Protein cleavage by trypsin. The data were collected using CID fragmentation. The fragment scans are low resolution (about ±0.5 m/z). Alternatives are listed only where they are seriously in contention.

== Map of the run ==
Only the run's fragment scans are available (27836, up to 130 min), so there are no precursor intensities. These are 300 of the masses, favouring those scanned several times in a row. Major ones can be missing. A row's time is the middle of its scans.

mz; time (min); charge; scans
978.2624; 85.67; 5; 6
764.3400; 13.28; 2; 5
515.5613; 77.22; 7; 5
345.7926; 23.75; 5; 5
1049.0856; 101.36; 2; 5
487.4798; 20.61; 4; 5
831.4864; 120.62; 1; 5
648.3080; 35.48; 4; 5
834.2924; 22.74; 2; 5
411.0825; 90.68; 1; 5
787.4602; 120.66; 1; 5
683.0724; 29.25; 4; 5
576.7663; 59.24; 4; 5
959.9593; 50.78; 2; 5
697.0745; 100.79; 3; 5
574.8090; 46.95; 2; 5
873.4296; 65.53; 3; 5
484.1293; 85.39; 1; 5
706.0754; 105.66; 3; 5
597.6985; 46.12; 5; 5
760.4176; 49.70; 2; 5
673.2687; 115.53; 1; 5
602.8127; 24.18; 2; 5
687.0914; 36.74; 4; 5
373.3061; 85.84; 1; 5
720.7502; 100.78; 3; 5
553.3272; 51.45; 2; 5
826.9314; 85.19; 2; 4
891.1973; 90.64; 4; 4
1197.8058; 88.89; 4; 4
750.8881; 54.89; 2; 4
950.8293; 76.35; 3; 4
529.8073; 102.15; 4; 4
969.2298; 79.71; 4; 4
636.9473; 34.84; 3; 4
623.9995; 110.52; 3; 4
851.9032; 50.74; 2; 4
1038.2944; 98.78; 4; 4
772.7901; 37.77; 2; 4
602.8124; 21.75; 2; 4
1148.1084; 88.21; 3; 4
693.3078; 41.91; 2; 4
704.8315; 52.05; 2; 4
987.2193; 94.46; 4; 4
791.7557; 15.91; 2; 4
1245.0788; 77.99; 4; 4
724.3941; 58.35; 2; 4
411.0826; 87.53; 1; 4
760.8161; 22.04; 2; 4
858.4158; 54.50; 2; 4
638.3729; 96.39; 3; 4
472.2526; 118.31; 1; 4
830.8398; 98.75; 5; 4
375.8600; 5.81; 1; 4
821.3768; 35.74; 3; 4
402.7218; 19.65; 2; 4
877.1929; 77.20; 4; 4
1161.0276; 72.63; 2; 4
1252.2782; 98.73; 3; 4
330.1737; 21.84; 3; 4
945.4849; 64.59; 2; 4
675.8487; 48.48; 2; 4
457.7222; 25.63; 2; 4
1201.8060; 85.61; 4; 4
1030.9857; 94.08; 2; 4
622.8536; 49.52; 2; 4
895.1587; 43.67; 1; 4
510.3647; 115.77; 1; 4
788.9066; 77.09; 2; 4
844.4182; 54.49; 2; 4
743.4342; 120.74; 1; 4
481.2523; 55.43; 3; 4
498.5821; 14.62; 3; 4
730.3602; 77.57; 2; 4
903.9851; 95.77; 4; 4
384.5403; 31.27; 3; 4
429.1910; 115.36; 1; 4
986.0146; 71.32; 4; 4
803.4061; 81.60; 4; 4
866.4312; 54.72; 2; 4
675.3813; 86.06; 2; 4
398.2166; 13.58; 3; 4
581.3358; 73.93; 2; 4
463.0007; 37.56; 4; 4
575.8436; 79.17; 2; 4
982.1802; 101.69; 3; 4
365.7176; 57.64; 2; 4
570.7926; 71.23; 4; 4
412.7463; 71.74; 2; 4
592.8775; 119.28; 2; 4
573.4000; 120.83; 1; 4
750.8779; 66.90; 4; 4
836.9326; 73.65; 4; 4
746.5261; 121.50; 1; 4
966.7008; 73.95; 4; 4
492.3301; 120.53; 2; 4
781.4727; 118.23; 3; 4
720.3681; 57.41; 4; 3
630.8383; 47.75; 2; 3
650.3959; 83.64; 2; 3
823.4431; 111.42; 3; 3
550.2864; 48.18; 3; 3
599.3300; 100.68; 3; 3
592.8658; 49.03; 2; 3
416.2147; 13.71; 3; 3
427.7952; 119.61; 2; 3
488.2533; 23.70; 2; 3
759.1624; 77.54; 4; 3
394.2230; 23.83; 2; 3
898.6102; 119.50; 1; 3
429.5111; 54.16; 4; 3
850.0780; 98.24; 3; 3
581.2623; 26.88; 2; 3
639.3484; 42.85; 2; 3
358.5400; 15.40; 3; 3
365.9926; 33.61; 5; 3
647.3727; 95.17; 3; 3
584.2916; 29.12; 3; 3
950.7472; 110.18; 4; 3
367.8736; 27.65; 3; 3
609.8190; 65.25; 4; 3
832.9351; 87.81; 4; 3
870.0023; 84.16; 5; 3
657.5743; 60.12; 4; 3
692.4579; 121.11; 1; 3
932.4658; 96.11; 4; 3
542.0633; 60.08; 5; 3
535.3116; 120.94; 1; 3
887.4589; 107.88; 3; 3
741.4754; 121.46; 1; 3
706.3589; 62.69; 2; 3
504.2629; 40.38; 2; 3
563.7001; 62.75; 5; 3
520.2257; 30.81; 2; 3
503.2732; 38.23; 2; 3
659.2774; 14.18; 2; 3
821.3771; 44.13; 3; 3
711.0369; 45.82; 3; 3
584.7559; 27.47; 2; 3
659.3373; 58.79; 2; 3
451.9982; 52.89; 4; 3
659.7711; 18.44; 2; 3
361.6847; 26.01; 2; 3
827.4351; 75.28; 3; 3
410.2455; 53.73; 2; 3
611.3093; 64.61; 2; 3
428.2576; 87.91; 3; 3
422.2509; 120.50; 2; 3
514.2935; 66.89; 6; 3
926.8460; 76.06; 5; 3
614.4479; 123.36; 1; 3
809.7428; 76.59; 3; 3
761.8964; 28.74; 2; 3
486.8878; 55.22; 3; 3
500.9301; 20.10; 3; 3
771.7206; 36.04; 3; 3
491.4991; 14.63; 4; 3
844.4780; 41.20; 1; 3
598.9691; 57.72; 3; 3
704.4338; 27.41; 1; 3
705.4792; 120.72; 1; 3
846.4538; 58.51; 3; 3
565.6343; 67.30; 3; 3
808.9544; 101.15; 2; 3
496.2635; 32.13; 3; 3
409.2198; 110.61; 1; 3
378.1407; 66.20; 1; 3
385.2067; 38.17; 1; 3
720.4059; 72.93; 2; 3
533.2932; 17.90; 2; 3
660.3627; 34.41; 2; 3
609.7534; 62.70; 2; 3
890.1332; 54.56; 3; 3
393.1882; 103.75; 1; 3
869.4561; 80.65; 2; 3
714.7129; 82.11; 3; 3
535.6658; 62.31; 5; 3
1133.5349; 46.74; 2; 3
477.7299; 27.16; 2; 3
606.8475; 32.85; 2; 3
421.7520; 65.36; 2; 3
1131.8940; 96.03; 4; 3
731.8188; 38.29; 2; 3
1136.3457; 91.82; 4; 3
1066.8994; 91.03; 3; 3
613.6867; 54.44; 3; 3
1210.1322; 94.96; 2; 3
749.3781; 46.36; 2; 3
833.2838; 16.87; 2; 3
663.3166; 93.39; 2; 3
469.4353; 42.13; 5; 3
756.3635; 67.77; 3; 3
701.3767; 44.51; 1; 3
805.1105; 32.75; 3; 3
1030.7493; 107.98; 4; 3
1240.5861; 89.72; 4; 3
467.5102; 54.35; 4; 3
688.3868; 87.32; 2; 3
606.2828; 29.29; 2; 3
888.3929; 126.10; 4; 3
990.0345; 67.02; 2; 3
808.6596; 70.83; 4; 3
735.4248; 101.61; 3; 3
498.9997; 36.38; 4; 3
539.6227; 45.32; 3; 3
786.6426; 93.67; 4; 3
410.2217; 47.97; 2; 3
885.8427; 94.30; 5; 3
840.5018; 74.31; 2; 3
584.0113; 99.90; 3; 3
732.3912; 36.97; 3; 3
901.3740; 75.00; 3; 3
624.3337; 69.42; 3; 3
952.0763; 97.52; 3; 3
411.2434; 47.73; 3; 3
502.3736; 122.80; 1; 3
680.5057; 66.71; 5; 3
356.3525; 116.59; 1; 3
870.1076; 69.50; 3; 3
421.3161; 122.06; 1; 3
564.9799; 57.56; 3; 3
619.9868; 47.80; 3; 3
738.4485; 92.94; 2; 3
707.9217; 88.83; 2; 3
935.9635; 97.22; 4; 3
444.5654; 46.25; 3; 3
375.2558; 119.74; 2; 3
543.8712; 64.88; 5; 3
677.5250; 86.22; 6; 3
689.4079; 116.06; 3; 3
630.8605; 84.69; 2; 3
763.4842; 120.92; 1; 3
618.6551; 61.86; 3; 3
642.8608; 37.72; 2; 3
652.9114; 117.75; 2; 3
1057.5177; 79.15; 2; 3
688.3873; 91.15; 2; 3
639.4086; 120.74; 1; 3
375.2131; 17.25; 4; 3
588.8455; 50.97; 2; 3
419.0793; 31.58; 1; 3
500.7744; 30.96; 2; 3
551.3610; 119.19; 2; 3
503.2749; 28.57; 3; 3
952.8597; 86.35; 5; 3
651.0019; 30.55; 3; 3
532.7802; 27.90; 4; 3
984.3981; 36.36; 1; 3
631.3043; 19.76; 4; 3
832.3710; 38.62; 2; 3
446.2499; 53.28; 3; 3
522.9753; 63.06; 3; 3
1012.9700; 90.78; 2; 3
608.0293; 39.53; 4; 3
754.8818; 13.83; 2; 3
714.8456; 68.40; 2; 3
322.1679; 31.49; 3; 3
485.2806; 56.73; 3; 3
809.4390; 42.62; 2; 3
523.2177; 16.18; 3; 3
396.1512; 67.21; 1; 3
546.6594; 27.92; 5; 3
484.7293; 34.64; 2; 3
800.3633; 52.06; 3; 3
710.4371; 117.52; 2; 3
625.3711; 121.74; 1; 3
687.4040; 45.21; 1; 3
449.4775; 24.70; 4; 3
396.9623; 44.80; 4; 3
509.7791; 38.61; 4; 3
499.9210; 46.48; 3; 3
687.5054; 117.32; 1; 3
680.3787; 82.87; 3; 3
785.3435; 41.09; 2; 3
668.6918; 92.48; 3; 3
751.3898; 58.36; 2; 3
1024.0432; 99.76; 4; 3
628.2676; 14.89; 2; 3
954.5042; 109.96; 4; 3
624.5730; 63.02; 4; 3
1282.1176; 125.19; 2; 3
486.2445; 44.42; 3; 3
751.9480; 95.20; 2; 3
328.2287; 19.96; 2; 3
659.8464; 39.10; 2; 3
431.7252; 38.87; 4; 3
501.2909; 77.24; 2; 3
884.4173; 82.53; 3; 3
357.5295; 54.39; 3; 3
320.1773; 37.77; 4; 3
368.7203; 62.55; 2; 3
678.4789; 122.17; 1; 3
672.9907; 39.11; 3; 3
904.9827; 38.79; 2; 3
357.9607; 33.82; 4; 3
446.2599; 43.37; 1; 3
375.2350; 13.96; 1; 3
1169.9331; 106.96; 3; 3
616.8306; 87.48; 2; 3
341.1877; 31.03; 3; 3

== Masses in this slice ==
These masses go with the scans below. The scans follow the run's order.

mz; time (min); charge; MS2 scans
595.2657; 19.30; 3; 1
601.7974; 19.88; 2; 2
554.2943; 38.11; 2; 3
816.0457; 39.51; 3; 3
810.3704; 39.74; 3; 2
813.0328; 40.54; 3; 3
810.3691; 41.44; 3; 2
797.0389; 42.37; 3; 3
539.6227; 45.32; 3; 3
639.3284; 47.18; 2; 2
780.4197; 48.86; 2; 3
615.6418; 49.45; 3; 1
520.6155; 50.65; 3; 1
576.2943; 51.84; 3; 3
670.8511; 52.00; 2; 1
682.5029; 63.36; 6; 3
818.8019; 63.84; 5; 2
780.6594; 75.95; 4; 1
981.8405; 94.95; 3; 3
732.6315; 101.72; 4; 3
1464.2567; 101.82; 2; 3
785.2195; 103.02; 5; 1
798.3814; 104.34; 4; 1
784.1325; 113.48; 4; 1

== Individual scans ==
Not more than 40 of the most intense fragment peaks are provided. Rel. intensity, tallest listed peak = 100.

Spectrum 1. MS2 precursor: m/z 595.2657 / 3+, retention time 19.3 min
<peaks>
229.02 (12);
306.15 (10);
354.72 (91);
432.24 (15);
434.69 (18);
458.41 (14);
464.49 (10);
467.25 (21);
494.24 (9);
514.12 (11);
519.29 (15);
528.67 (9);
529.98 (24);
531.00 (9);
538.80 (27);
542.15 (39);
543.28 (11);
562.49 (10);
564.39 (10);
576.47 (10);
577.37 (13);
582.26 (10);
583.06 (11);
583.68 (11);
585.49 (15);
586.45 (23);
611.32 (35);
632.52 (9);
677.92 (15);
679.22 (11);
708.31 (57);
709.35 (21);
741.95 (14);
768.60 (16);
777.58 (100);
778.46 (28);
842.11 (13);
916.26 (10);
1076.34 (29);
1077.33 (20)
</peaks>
Top candidate: HVQEYGSDC[+57.0215]PPPNQR
P(correct): 90%
Annotation:
- 354.72: y6++
- 708.31: y6
- 611.32: y5
- 1076.34: b9
- 538.80: b9++
- 709.35: y6 iso1
- 1077.33: b9 iso1
- 434.69: y7++
- 514.12: y4
- 306.15: y5++
- 916.26: b8
- 564.39: y10++
- 494.24: b4

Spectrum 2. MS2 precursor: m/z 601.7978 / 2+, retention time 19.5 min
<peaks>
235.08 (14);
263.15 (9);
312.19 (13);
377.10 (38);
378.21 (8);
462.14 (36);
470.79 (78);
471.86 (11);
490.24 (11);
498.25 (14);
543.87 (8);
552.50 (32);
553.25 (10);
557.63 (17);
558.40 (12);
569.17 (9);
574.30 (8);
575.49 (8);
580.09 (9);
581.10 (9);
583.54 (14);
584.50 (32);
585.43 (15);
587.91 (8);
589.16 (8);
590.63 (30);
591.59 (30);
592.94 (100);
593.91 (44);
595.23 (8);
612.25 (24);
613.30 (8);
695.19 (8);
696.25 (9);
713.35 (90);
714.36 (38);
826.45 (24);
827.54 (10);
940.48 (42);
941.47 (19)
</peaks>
Top candidate: VYNITNGEHR
P(correct): 99%
Annotation:
- 592.94: parent-H2O++
- 713.35: y6
- 470.79: y8++
- 940.48: y8
- 377.10: b3
- 714.36: y6 iso1
- 552.50: y9++
- 612.25: y5
- 826.45: y7
- 941.47: y8 iso1
- 498.25: y4
- 235.08: a2
- 312.19: y2
- 490.24: b4
- 827.54: y7 iso1
- 263.15: b2
- 378.21: b3 iso1
- 595.23: y5-NH3
- 613.30: y5 iso1
- 574.30: b5-NH3
- 695.19: y6-H2O

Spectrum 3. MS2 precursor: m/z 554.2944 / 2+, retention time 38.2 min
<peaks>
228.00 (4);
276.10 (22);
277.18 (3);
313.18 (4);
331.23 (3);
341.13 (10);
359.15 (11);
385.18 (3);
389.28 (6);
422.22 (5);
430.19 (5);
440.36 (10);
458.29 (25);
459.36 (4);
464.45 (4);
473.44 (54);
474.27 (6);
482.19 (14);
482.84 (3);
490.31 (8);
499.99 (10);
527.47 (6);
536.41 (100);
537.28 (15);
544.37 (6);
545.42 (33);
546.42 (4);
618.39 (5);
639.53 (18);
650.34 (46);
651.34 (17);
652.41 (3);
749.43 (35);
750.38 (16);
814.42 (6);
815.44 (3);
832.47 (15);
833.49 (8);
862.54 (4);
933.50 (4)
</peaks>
Top candidate: GSTLVC[+57.0215]TLTR
P(correct): 99%
Annotation:
- 473.44: y8-H2O++
- 650.34: y5
- 749.43: y6
- 545.42: parent-H2O++
- 458.29: b5
- 276.10: y2
- 651.34: y5 iso1
- 750.38: y6 iso1
- 832.47: b8
- 482.19: y8++
- 359.15: b4
- 341.13: b4-H2O
- 440.36: b5-H2O
- 490.31: y4
- 833.49: b8 iso1
- 814.42: b8-H2O
- 389.28: y3
- 430.19: a5
- 618.39: b6
- 862.54: y7
- 459.36: b5 iso1
- 228.00: b3-H2O
- 933.50: b9
- 331.23: a4

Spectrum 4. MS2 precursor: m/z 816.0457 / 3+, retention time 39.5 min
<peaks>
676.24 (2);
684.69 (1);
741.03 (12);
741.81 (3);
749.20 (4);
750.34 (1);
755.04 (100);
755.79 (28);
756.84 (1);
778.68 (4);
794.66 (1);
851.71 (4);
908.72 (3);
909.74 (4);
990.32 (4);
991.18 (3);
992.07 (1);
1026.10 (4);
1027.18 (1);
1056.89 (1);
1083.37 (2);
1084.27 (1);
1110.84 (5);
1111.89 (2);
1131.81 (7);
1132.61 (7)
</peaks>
Top candidate: LAPDAYNNQIEYEHRAPEC[+57.0215]R
P(correct): 90%
Annotation:
- 755.04: y18+++
- 1131.81: y18++
- 851.71: y13++

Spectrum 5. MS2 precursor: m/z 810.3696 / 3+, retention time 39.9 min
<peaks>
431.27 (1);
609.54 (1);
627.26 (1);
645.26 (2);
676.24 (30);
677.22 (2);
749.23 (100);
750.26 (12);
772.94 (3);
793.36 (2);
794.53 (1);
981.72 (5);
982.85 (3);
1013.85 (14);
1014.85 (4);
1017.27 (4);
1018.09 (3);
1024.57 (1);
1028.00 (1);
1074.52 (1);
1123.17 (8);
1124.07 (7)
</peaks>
Top candidate: LAPDAYN[-17.0265]NQIEYEHRAPEC[+57.0215]R
P(correct): 15%
Other contenders: LAPDAYNN[-17.0265]QIEYEHRAPEC[+57.0215]R (confidence 15%)
Annotation for the leading candidate:
- 749.23: y18+++
- 1123.17: y18++
- 981.72: y15++
- 1017.27: y16++
- 772.94: y19+++

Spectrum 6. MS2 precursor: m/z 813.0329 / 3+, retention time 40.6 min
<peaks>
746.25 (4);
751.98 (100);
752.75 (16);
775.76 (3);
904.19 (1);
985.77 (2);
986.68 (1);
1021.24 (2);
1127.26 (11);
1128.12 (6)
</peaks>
Top candidate: LAPDAYNNQIEYEHRAPEC[+47.9847]R
P(correct): 30%
Annotation:
- 751.98: y18+++
- 1127.26: y18++
- 775.76: y19+++
- 985.77: y15++

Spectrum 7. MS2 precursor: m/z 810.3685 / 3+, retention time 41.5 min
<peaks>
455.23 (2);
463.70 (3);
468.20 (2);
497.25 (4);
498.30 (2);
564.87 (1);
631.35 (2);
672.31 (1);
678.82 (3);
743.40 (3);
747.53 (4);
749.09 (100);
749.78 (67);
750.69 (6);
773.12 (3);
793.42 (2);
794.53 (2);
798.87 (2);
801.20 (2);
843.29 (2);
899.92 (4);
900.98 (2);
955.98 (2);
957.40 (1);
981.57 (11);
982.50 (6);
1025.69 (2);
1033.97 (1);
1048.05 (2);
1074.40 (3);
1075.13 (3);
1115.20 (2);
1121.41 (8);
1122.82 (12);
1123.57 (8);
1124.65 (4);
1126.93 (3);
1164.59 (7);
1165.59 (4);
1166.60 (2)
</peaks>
Top candidate: LAPDAYNN[-17.0265]QIEYEHRAPEC[+57.0215]R
P(correct): 20%
Other contenders: LAPDAYN[-17.0265]NQIEYEHRAPEC[+57.0215]R (confidence 10%); LAPDAYNNQ[-17.0265]IEYEHRAPEC[+57.0215]R (confidence 5%)
Annotation for the leading candidate:
- 749.09: y18+++
- 1122.82: y18++
- 981.57: y15++
- 1074.40: y17++
- 1048.05: b18++

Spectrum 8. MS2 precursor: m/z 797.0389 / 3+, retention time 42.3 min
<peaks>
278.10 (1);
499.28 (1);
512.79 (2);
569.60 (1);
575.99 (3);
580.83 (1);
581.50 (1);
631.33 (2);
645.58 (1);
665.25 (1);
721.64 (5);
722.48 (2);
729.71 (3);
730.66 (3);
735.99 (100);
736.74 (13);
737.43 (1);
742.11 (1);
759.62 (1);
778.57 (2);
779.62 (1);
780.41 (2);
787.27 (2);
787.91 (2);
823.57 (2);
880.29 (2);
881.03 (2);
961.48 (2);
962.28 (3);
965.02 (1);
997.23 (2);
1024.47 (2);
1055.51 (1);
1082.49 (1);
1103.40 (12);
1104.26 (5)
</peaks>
Top candidate: LAPDAYNNQIEYEHRAPECR
P(correct): 90%
Annotation:
- 735.99: y18+++
- 1103.40: y18++
- 880.29: y14++

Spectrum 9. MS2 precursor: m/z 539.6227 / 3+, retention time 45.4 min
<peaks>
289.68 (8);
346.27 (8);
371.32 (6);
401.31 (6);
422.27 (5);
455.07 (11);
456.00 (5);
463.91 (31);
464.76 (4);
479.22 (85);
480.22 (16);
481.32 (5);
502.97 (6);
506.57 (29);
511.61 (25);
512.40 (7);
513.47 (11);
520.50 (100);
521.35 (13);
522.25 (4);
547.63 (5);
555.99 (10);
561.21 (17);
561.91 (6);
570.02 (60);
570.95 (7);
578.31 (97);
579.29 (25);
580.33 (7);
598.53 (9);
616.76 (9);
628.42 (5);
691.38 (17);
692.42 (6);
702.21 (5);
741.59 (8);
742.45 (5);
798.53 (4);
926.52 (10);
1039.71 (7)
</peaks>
Top candidate: ITRQEIGQIVGC[+57.0215]SR
P(correct): 99%
Annotation:
- 520.50: b9++
- 578.31: y5
- 479.22: y4
- 570.02: b10++
- 463.91: b8++
- 579.29: y5 iso1
- 511.61: b9-H2O++
- 691.38: y6
- 480.22: y4 iso1
- 455.07: b8-H2O++
- 926.52: b8
- 598.53: b11++
- 741.59: b6
- 289.68: y5++
- 346.27: y6++
- 1039.71: b9
- 401.31: y7-H2O++
- 692.42: y6 iso1
- 422.27: y3
- 628.42: b5
- 798.53: b7

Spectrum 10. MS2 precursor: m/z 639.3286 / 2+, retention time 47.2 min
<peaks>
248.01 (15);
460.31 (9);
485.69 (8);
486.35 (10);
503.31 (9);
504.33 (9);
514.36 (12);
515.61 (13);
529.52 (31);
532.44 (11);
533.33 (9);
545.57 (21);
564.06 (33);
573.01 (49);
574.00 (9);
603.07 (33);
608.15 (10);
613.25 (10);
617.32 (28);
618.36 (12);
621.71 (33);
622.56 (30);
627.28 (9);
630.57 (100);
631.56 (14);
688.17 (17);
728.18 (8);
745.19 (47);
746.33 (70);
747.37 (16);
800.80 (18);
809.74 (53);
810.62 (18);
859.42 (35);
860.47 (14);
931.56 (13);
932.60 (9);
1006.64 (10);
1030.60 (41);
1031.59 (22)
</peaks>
Top candidate: LGTFLENRVND
P(correct): 99%
Annotation:
- 630.57: parent-H2O++
- 746.33: y6
- 573.01: b10++
- 1030.60: b9
- 859.42: y7
- 617.32: y5
- 1031.59: b9 iso1
- 747.37: y6 iso1
- 248.01: y2
- 860.47: y7 iso1
- 931.56: b8
- 618.36: y5 iso1
- 514.36: b5-H2O
- 532.44: b5
- 1006.64: y8
- 503.31: y4
- 932.60: b8 iso1
- 728.18: y6-H2O

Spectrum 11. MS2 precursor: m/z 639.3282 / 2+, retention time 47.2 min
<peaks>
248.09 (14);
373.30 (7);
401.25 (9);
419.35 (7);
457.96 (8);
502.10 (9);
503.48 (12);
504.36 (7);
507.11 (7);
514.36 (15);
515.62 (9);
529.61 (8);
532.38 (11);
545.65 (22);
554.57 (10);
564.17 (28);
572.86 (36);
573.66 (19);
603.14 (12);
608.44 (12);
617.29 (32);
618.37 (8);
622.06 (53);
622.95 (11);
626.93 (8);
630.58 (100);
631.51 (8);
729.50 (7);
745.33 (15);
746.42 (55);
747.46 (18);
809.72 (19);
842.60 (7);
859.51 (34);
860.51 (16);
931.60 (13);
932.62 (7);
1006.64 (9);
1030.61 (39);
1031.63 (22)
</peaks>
Same precursor as scan 10 and at about the same time. The peaks in common include scan 10's b8, b9, b10++, y2, y5, y6, y7 and y8.
Top candidate: LGTFLENRVND
P(correct): 99%
Annotation:
- 630.58: parent-H2O++
- 746.42: y6
- 1030.61: b9
- 572.86: b10++
- 859.51: y7
- 617.29: y5
- 1031.63: b9 iso1
- 747.46: y6 iso1
- 860.51: y7 iso1
- 514.36: b5-H2O
- 248.09: y2
- 931.60: b8
- 532.38: b5
- 554.57: y9++
- 1006.64: y8
- 401.25: b4-H2O
- 618.37: y5 iso1
- 932.62: b8 iso1
- 729.50: y6-NH3
- 842.60: y7-NH3
- 419.35: b4

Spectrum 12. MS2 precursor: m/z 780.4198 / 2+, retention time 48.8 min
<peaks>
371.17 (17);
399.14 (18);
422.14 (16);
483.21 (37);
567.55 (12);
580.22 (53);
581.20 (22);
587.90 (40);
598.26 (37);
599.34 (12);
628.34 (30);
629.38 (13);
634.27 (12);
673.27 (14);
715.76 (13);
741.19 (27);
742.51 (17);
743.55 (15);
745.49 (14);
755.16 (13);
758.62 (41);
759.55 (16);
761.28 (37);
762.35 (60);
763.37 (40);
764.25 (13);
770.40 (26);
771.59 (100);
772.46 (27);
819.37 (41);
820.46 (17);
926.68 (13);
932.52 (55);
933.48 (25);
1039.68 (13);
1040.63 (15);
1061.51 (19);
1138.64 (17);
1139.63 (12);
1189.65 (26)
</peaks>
Against scan 9, this peptide measures about 57.02 Da lighter. Recurring here: that scan's b5, b9 and b11++. Moved by the same mass: that scan's y4 to 422.14, y6 to 634.27.
Top candidate: ITRQEIGQIVGCSR
P(correct): 99%
Annotation:
- 771.59: parent-H2O++
- 762.35: y7
- 932.52: y9
- 819.37: y8
- 598.26: b11++
- 628.34: b5
- 770.40: a7
- 1189.65: y11
- 933.48: y9 iso1
- 1061.51: y10
- 820.46: y8 iso1
- 371.17: b3
- 1138.64: b10
- 422.14: y4
- 673.27: y12++
- 629.38: b5 iso1
- 1039.68: b9
- 1139.63: b10 iso1
- 634.27: y6

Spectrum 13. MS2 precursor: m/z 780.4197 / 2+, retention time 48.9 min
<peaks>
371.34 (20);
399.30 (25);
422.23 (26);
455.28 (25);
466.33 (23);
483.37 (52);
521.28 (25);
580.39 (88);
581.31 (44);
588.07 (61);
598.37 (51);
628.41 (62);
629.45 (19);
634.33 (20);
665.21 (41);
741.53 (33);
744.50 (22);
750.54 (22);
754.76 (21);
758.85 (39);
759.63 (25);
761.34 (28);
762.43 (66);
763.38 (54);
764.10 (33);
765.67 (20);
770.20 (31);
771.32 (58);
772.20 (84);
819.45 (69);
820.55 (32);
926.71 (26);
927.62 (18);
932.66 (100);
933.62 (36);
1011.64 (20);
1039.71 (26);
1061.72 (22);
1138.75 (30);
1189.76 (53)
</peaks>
Same precursor as scan 12 and at about the same time. Recurring here: that scan's b10, y4, y6, y7, y8, y9, y10 and y11.
Top candidate: ITRQEIGQIVGCSR
P(correct): 99%
Annotation:
- 932.66: y9
- 819.45: y8
- 762.43: y7
- 628.41: b5
- 771.32: parent-H2O++
- 1189.76: y11
- 933.62: y9 iso1
- 741.53: b6
- 820.55: y8 iso1
- 1138.75: b10
- 926.71: b8
- 422.23: y4
- 1039.71: b9
- 521.28: y5
- 744.50: y7-H2O
- 1061.72: y10
- 371.34: b3
- 634.33: y6
- 1011.64: a9
- 629.45: b5 iso1
- 927.62: b8 iso1

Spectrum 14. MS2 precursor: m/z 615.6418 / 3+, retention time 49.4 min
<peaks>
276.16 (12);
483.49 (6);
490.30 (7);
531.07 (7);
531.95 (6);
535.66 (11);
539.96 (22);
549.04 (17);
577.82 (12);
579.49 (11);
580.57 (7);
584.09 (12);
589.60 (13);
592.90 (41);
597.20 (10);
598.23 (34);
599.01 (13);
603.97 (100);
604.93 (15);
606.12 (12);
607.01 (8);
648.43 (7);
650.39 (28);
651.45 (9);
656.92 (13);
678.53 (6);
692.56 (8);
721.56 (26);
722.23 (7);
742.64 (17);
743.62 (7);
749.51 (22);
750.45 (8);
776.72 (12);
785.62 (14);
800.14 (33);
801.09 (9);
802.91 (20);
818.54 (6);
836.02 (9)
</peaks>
Compared with scan 3, the neutral mass is about 737.33 Da heavier. Shared peaks include that scan's y2, y4, y5 and y6.
Top candidate: LHNMQNGSTLVC[+57.0215]TLTR
P(correct): 75%
Annotation:
- 598.23: b11++
- 650.39: y5
- 539.96: b10-H2O++
- 749.51: y6
- 549.04: b10++
- 785.62: b14++
- 276.16: y2
- 836.02: b15++
- 651.45: y5 iso1
- 750.45: y6 iso1
- 490.30: y4
- 678.53: b12++
- 483.49: b9-H2O++

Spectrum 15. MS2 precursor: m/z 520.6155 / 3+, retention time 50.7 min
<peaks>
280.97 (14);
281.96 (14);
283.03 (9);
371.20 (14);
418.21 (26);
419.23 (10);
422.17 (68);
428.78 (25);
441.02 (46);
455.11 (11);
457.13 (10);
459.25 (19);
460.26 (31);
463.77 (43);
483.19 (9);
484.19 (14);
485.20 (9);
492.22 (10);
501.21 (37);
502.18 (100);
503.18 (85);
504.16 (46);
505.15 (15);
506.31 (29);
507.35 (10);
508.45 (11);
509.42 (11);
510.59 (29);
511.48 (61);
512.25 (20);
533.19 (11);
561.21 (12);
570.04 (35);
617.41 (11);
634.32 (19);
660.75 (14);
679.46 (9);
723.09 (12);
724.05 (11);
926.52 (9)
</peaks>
Top candidate: ITRQEIGQIVGCSR
P(correct): 50%
Annotation:
- 422.17: y4
- 511.48: b9-H2O++
- 463.77: b8++
- 570.04: b10++
- 634.32: y6
- 371.20: b3
- 926.52: b8
- 483.19: y13+++

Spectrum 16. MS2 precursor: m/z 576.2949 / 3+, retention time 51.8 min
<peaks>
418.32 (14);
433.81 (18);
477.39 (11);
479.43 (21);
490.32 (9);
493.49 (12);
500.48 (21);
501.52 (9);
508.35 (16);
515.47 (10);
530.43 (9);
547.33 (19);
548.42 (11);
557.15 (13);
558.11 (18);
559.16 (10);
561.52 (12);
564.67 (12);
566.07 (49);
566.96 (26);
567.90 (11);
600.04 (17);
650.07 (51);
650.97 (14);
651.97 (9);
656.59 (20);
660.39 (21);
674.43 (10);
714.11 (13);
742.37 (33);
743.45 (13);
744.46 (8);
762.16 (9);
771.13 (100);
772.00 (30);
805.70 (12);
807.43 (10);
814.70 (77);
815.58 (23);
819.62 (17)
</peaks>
Top candidate: VSNDLSQKLYATMEK
P(correct): 99%
Annotation:
- 771.13: y13++
- 814.70: y14++
- 566.07: b10-H2O++
- 742.37: y6
- 656.59: y11++
- 600.04: y10++
- 508.35: y4
- 714.11: y12++
- 743.45: y6 iso1
- 493.49: b9++

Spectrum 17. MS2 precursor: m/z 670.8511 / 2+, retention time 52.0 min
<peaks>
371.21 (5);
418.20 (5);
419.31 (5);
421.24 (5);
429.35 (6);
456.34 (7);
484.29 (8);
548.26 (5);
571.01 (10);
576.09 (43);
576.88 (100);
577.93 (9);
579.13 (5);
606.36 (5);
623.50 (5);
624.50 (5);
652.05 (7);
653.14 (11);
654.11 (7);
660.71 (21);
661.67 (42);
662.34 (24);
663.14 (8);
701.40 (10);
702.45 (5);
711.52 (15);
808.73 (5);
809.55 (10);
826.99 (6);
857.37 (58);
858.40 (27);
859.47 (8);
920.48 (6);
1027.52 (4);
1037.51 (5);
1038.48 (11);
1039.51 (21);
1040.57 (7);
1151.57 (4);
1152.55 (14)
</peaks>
Top candidate: EALGLPHSDVFR
P(correct): 95%
Annotation:
- 857.37: y7
- 661.67: parent-H2O++
- 858.40: y7 iso1
- 571.01: y10++
- 484.29: b5
- 456.34: a5
- 920.48: b9
- 429.35: y7++
- 421.24: y3
- 623.50: y5
- 371.21: b4
- 1027.52: y9

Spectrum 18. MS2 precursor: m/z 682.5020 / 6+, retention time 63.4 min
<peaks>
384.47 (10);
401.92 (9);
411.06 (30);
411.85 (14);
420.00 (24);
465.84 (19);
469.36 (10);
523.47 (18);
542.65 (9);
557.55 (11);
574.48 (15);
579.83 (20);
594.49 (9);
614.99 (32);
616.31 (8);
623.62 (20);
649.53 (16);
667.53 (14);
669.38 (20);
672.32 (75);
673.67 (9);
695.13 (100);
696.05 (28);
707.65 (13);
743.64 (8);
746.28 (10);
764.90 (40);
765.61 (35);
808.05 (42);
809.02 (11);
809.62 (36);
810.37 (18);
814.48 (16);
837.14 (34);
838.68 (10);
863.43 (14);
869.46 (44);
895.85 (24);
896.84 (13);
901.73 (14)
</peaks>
Top candidate: KLGYTTGHIWAC[+57.0215]PPSEGDDYIFHC[+57.0215]HPPDQKIPKPK
P(correct): 90%
Annotation:
- 695.13: b12++
- 869.46: y22+++
- 808.05: y20+++
- 764.90: y19+++
- 837.14: b22+++ or y21+++
- 614.99: b11++
- 420.00: y7++
- 574.48: y10++
- 901.73: y23+++
- 707.65: y17+++
- 469.36: y4
- 838.68: y7
- 743.64: b13++

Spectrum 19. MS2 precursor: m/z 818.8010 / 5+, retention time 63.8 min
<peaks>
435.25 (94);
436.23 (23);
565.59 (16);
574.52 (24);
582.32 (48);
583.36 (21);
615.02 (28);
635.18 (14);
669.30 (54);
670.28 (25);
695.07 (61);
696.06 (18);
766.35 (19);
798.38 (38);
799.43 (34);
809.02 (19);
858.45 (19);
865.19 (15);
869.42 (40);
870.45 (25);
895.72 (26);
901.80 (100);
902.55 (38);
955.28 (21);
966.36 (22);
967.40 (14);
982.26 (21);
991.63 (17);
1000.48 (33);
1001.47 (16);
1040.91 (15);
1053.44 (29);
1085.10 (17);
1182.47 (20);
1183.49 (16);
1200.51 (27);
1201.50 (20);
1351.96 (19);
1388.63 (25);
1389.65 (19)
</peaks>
Same neutral mass as scan 18, at another charge and at about the same time. Shared peaks include that scan's b11++, b12++, y10++, y22+++ and y23+++.
Top candidate: KLGYTTGHIWAC[+57.0215]PPSEGDDYIFHC[+57.0215]HPPDQKIPKPK
P(correct): 90%
Annotation:
- 901.80: y23+++
- 695.07: b12++
- 582.32: y5
- 869.42: y22+++
- 615.02: b11++
- 1388.63: b12
- 574.52: y10++
- 583.36: y5 iso1
- 1351.96: y23++
- 1389.65: b12 iso1
- 858.45: b8
- 1085.10: b28+++
- 865.19: y14++

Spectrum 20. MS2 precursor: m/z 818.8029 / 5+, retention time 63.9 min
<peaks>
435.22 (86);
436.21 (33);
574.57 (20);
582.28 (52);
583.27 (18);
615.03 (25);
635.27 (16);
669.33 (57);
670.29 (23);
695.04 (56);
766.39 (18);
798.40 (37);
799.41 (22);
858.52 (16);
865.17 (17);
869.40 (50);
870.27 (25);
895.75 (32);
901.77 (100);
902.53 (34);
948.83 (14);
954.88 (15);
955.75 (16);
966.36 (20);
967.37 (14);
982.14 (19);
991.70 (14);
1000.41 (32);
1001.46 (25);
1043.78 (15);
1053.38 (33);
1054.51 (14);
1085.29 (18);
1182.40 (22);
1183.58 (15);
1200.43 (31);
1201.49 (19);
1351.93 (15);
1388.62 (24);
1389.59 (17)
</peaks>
Same precursor as scan 19 and at about the same time. The peaks in common include scan 19's b12, b12++, y5, y10++, y14++, y22+++, y23++ and y23+++.
Top candidate: KLGYTTGHIWAC[+57.0215]PPSEGDDYIFHC[+57.0215]HPPDQKIPKPK
P(correct): 90%
Annotation:
- 901.77: y23+++
- 695.04: b12++
- 582.28: y5
- 869.40: y22+++
- 615.03: b11++
- 1388.62: b12
- 574.57: y10++
- 982.14: b25+++
- 583.27: y5 iso1
- 1389.59: b12 iso1
- 865.17: y14++
- 858.52: b8
- 1043.78: b19++
- 1351.93: y23++
- 954.88: y24+++

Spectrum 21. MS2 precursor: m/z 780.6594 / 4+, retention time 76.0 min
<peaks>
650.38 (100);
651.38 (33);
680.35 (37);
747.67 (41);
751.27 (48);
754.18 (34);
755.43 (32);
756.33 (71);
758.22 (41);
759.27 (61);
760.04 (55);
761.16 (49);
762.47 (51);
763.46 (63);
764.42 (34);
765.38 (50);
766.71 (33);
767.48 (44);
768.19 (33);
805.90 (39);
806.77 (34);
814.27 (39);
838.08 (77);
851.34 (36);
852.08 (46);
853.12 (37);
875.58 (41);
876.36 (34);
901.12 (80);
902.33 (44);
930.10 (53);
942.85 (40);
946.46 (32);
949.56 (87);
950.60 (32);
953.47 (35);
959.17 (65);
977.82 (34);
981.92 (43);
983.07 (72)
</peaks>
Top candidate: AAEELNKRDAYDVLIVGSGPAGAAAAIYSAR
P(correct): 90%
Annotation:
- 901.12: b16++
- 756.33: b7
- 751.27: y7
- 680.35: y6

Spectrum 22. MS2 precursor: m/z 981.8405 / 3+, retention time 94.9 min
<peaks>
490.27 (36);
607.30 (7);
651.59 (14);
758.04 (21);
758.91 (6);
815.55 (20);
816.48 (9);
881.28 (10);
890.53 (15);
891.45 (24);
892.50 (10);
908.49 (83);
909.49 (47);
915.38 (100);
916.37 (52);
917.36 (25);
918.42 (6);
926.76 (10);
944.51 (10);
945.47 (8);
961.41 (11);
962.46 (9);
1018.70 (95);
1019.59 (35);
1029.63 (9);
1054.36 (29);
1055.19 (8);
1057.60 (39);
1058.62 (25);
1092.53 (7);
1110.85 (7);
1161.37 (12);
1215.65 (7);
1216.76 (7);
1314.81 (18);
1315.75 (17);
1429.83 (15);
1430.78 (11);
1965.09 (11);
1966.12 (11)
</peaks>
Top candidate: LIAGPAANSLPPIVDPDPLIPC[+57.0215]DLM[+15.9949]DGR
P(correct): 90%
Annotation:
- 1018.70: y18++
- 908.49: b10
- 909.49: b10 iso1
- 490.27: y8++
- 891.45: b10-NH3
- 758.04: y13++
- 815.55: y14++
- 1314.81: b14
- 1315.75: b14 iso1
- 1429.83: b15
- 890.53: b10-H2O
- 1965.09: b20
- 1966.12: b20 iso1
- 1430.78: b15 iso1
- 892.50: b10-NH3 iso1
- 926.76: b19++
- 1215.65: b13
- 607.30: y5
- 1092.53: y9

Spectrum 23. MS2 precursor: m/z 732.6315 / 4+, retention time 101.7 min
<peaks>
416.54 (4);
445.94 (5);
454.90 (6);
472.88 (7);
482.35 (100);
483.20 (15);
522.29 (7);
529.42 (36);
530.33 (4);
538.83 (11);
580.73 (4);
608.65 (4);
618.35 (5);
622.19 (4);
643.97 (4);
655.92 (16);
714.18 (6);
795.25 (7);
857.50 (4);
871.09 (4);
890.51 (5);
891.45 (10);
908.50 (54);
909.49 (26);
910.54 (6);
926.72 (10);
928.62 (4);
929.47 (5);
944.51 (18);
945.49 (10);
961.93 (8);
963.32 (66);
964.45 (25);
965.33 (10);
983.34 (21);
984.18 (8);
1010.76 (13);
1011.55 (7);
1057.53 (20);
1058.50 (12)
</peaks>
Compared with scan 22, the neutral mass is about 16.00 Da lighter. Recurring here: scan 22's b10 and b19++. Shifted by that mass, divided by the ion's charge: that scan's y8++ to 482.35, y18++ to 1010.76.
Top candidate: LIAGPAANSLPPIVDPDPLIPC[+57.0215]DLMDGR
P(correct): 60%
Annotation:
- 482.35: y8++
- 963.32: y8
- 908.50: b10
- 909.49: b10 iso1
- 964.45: y8 iso1
- 983.34: b20++
- 1010.76: y18++
- 538.83: y9++
- 926.72: b19++
- 891.45: b10-NH3
- 961.93: y17++
- 795.25: b9
- 890.51: b10-H2O
- 643.97: y11++

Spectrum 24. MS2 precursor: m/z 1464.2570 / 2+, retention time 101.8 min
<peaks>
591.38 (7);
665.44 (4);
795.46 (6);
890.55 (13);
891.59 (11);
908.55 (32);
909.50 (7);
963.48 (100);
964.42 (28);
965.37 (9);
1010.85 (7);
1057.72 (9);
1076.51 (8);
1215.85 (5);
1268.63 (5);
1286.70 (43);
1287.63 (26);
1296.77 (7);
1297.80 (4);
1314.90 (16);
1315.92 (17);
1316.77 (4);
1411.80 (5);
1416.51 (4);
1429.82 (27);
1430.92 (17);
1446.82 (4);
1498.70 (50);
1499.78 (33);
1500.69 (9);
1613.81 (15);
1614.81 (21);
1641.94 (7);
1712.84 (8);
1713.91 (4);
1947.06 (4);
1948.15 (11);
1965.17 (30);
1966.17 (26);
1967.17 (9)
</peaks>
Relative to scan 22, the neutral mass is about 16.00 Da lighter. Recurring here: scan 22's b10, b13, b14, b15 and b20. Moved by the same mass, divided by the ion's charge: that scan's y5 to 591.38, y9 to 1076.51, y18++ to 1010.85.
Top candidate: LIAGPAANSLPPIVDPDPLIPC[+57.0215]DLMDGR
P(correct): 90%
Annotation:
- 963.48: y8
- 1498.70: y13
- 1286.70: y11
- 1499.78: y13 iso1
- 908.55: b10
- 1965.17: b20
- 964.42: y8 iso1
- 1429.82: b15
- 1287.63: y11 iso1
- 1966.17: b20 iso1
- 1430.92: b15 iso1
- 1315.92: y25++
- 1314.90: b14
- 1613.81: y14
- 890.55: b10-H2O
- 1948.15: b20-NH3
- 1076.51: y9
- 1712.84: y15
- 1296.77: b14-H2O
- 591.38: y5
- 1010.85: y18++
- 1641.94: b17
- 909.50: b10 iso1
- 795.46: b9
- 1215.85: b13
- 1411.80: b15-H2O
- 1268.63: y11-H2O
- 1947.06: b20-H2O
- 1713.91: y15 iso1

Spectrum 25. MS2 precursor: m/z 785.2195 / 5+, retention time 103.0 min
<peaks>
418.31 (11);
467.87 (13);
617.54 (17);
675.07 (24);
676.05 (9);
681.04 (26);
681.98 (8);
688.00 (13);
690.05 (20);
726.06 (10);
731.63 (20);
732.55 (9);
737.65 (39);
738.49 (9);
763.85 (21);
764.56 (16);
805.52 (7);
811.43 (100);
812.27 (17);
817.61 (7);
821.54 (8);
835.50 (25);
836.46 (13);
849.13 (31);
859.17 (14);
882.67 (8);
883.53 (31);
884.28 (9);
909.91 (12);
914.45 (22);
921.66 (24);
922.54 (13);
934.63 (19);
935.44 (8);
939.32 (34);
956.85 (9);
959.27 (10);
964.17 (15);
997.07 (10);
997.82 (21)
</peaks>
Top candidate: VAVTELAHIVDETLAANNLDRSQLDWLVPHQANLR
P(correct): 90%
Annotation:
- 811.43: y21+++
- 849.13: y22+++
- 835.50: y7
- 675.07: y11++
- 731.63: y12++
- 690.05: b13++
- 934.63: y8 or b9
- 617.54: y10++
- 964.17: y25+++
- 688.00: y17+++
- 467.87: b9++ or y8++
- 836.46: y7 iso1
- 418.31: y7++
- 726.06: y18+++
- 997.07: y26+++ or b27+++
- 821.54: b8
- 882.67: y23+++

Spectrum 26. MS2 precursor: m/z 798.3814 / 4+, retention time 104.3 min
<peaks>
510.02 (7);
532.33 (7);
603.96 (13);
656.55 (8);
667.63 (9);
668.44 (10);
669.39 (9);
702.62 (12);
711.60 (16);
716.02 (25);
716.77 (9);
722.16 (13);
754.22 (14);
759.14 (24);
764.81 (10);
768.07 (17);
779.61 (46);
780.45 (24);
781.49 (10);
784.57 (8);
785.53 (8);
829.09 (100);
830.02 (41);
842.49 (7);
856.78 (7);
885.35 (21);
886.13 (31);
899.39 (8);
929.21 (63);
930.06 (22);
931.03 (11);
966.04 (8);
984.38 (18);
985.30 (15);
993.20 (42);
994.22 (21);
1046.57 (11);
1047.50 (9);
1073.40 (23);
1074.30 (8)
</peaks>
Top candidate: LNEKALDDFC[+57.0215]QSLVDYLSAGHFSIYER
P(correct): 90%
Annotation:
- 829.09: y14++
- 929.21: y16++
- 779.61: y13++
- 993.20: y17++
- 716.02: y18+++
- 1073.40: y18++
- 885.35: y15++
- 768.07: b13++
- 711.60: b12++
- 603.96: b10++
- 1046.57: b9
- 764.81: y19+++
- 1047.50: b9 iso1
- 784.57: b7
- 899.39: b8

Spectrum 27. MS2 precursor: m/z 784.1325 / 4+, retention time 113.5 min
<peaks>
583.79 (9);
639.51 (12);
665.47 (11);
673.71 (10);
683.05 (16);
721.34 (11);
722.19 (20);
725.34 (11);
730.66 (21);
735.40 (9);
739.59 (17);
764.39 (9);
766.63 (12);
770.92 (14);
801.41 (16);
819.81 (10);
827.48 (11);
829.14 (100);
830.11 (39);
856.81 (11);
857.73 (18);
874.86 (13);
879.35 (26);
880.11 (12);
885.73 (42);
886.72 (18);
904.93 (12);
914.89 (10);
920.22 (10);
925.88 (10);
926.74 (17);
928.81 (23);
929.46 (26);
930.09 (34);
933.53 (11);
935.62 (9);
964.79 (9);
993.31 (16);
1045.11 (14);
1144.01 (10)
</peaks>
Relative to scan 26, the neutral mass is about 57.00 Da lighter. The peaks in common include scan 26's y14++, y15++ and y17++. Shifted by that mass, divided by the ion's charge: that scan's b12++ to 683.05, b13++ to 739.59.
Top candidate: LNEKALDDFCQSLVDYLSAGHFSIYER
P(correct): 70%
Annotation:
- 829.14: y14++
- 885.73: y15++
- 926.74: y24+++
- 739.59: b13++
- 683.05: b12++
- 993.31: y17++
- 639.51: b11++

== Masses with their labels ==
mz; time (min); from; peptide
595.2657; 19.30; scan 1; HVQEYGSDC[+57.0215]PPPNQR
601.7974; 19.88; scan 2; VYNITNGEHR
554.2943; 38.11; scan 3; GSTLVC[+57.0215]TLTR
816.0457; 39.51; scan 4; LAPDAYNNQIEYEHRAPEC[+57.0215]R
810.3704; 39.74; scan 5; LAPDAYN[-17.0265]NQIEYEHRAPEC[+57.0215]R (only a guess)
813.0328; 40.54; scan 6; LAPDAYNNQIEYEHRAPEC[+47.9847]R (only a guess)
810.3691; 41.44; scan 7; LAPDAYNN[-17.0265]QIEYEHRAPEC[+57.0215]R (only a guess)
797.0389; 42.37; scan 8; LAPDAYNNQIEYEHRAPECR
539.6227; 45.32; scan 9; ITRQEIGQIVGC[+57.0215]SR
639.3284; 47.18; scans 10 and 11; LGTFLENRVND
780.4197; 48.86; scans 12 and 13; ITRQEIGQIVGCSR
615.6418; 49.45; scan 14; LHNMQNGSTLVC[+57.0215]TLTR (uncertain)
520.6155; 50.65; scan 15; ITRQEIGQIVGCSR (only a guess)
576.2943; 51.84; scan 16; VSNDLSQKLYATMEK
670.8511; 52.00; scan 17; EALGLPHSDVFR
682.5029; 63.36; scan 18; KLGYTTGHIWAC[+57.0215]PPSEGDDYIFHC[+57.0215]HPPDQKIPKPK
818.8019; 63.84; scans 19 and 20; KLGYTTGHIWAC[+57.0215]PPSEGDDYIFHC[+57.0215]HPPDQKIPKPK
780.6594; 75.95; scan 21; AAEELNKRDAYDVLIVGSGPAGAAAAIYSAR
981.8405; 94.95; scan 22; LIAGPAANSLPPIVDPDPLIPC[+57.0215]DLM[+15.9949]DGR
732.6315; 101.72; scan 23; LIAGPAANSLPPIVDPDPLIPC[+57.0215]DLMDGR (uncertain)
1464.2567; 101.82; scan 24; LIAGPAANSLPPIVDPDPLIPC[+57.0215]DLMDGR
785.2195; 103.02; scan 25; VAVTELAHIVDETLAANNLDRSQLDWLVPHQANLR
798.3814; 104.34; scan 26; LNEKALDDFC[+57.0215]QSLVDYLSAGHFSIYER
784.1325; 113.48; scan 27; LNEKALDDFCQSLVDYLSAGHFSIYER (uncertain)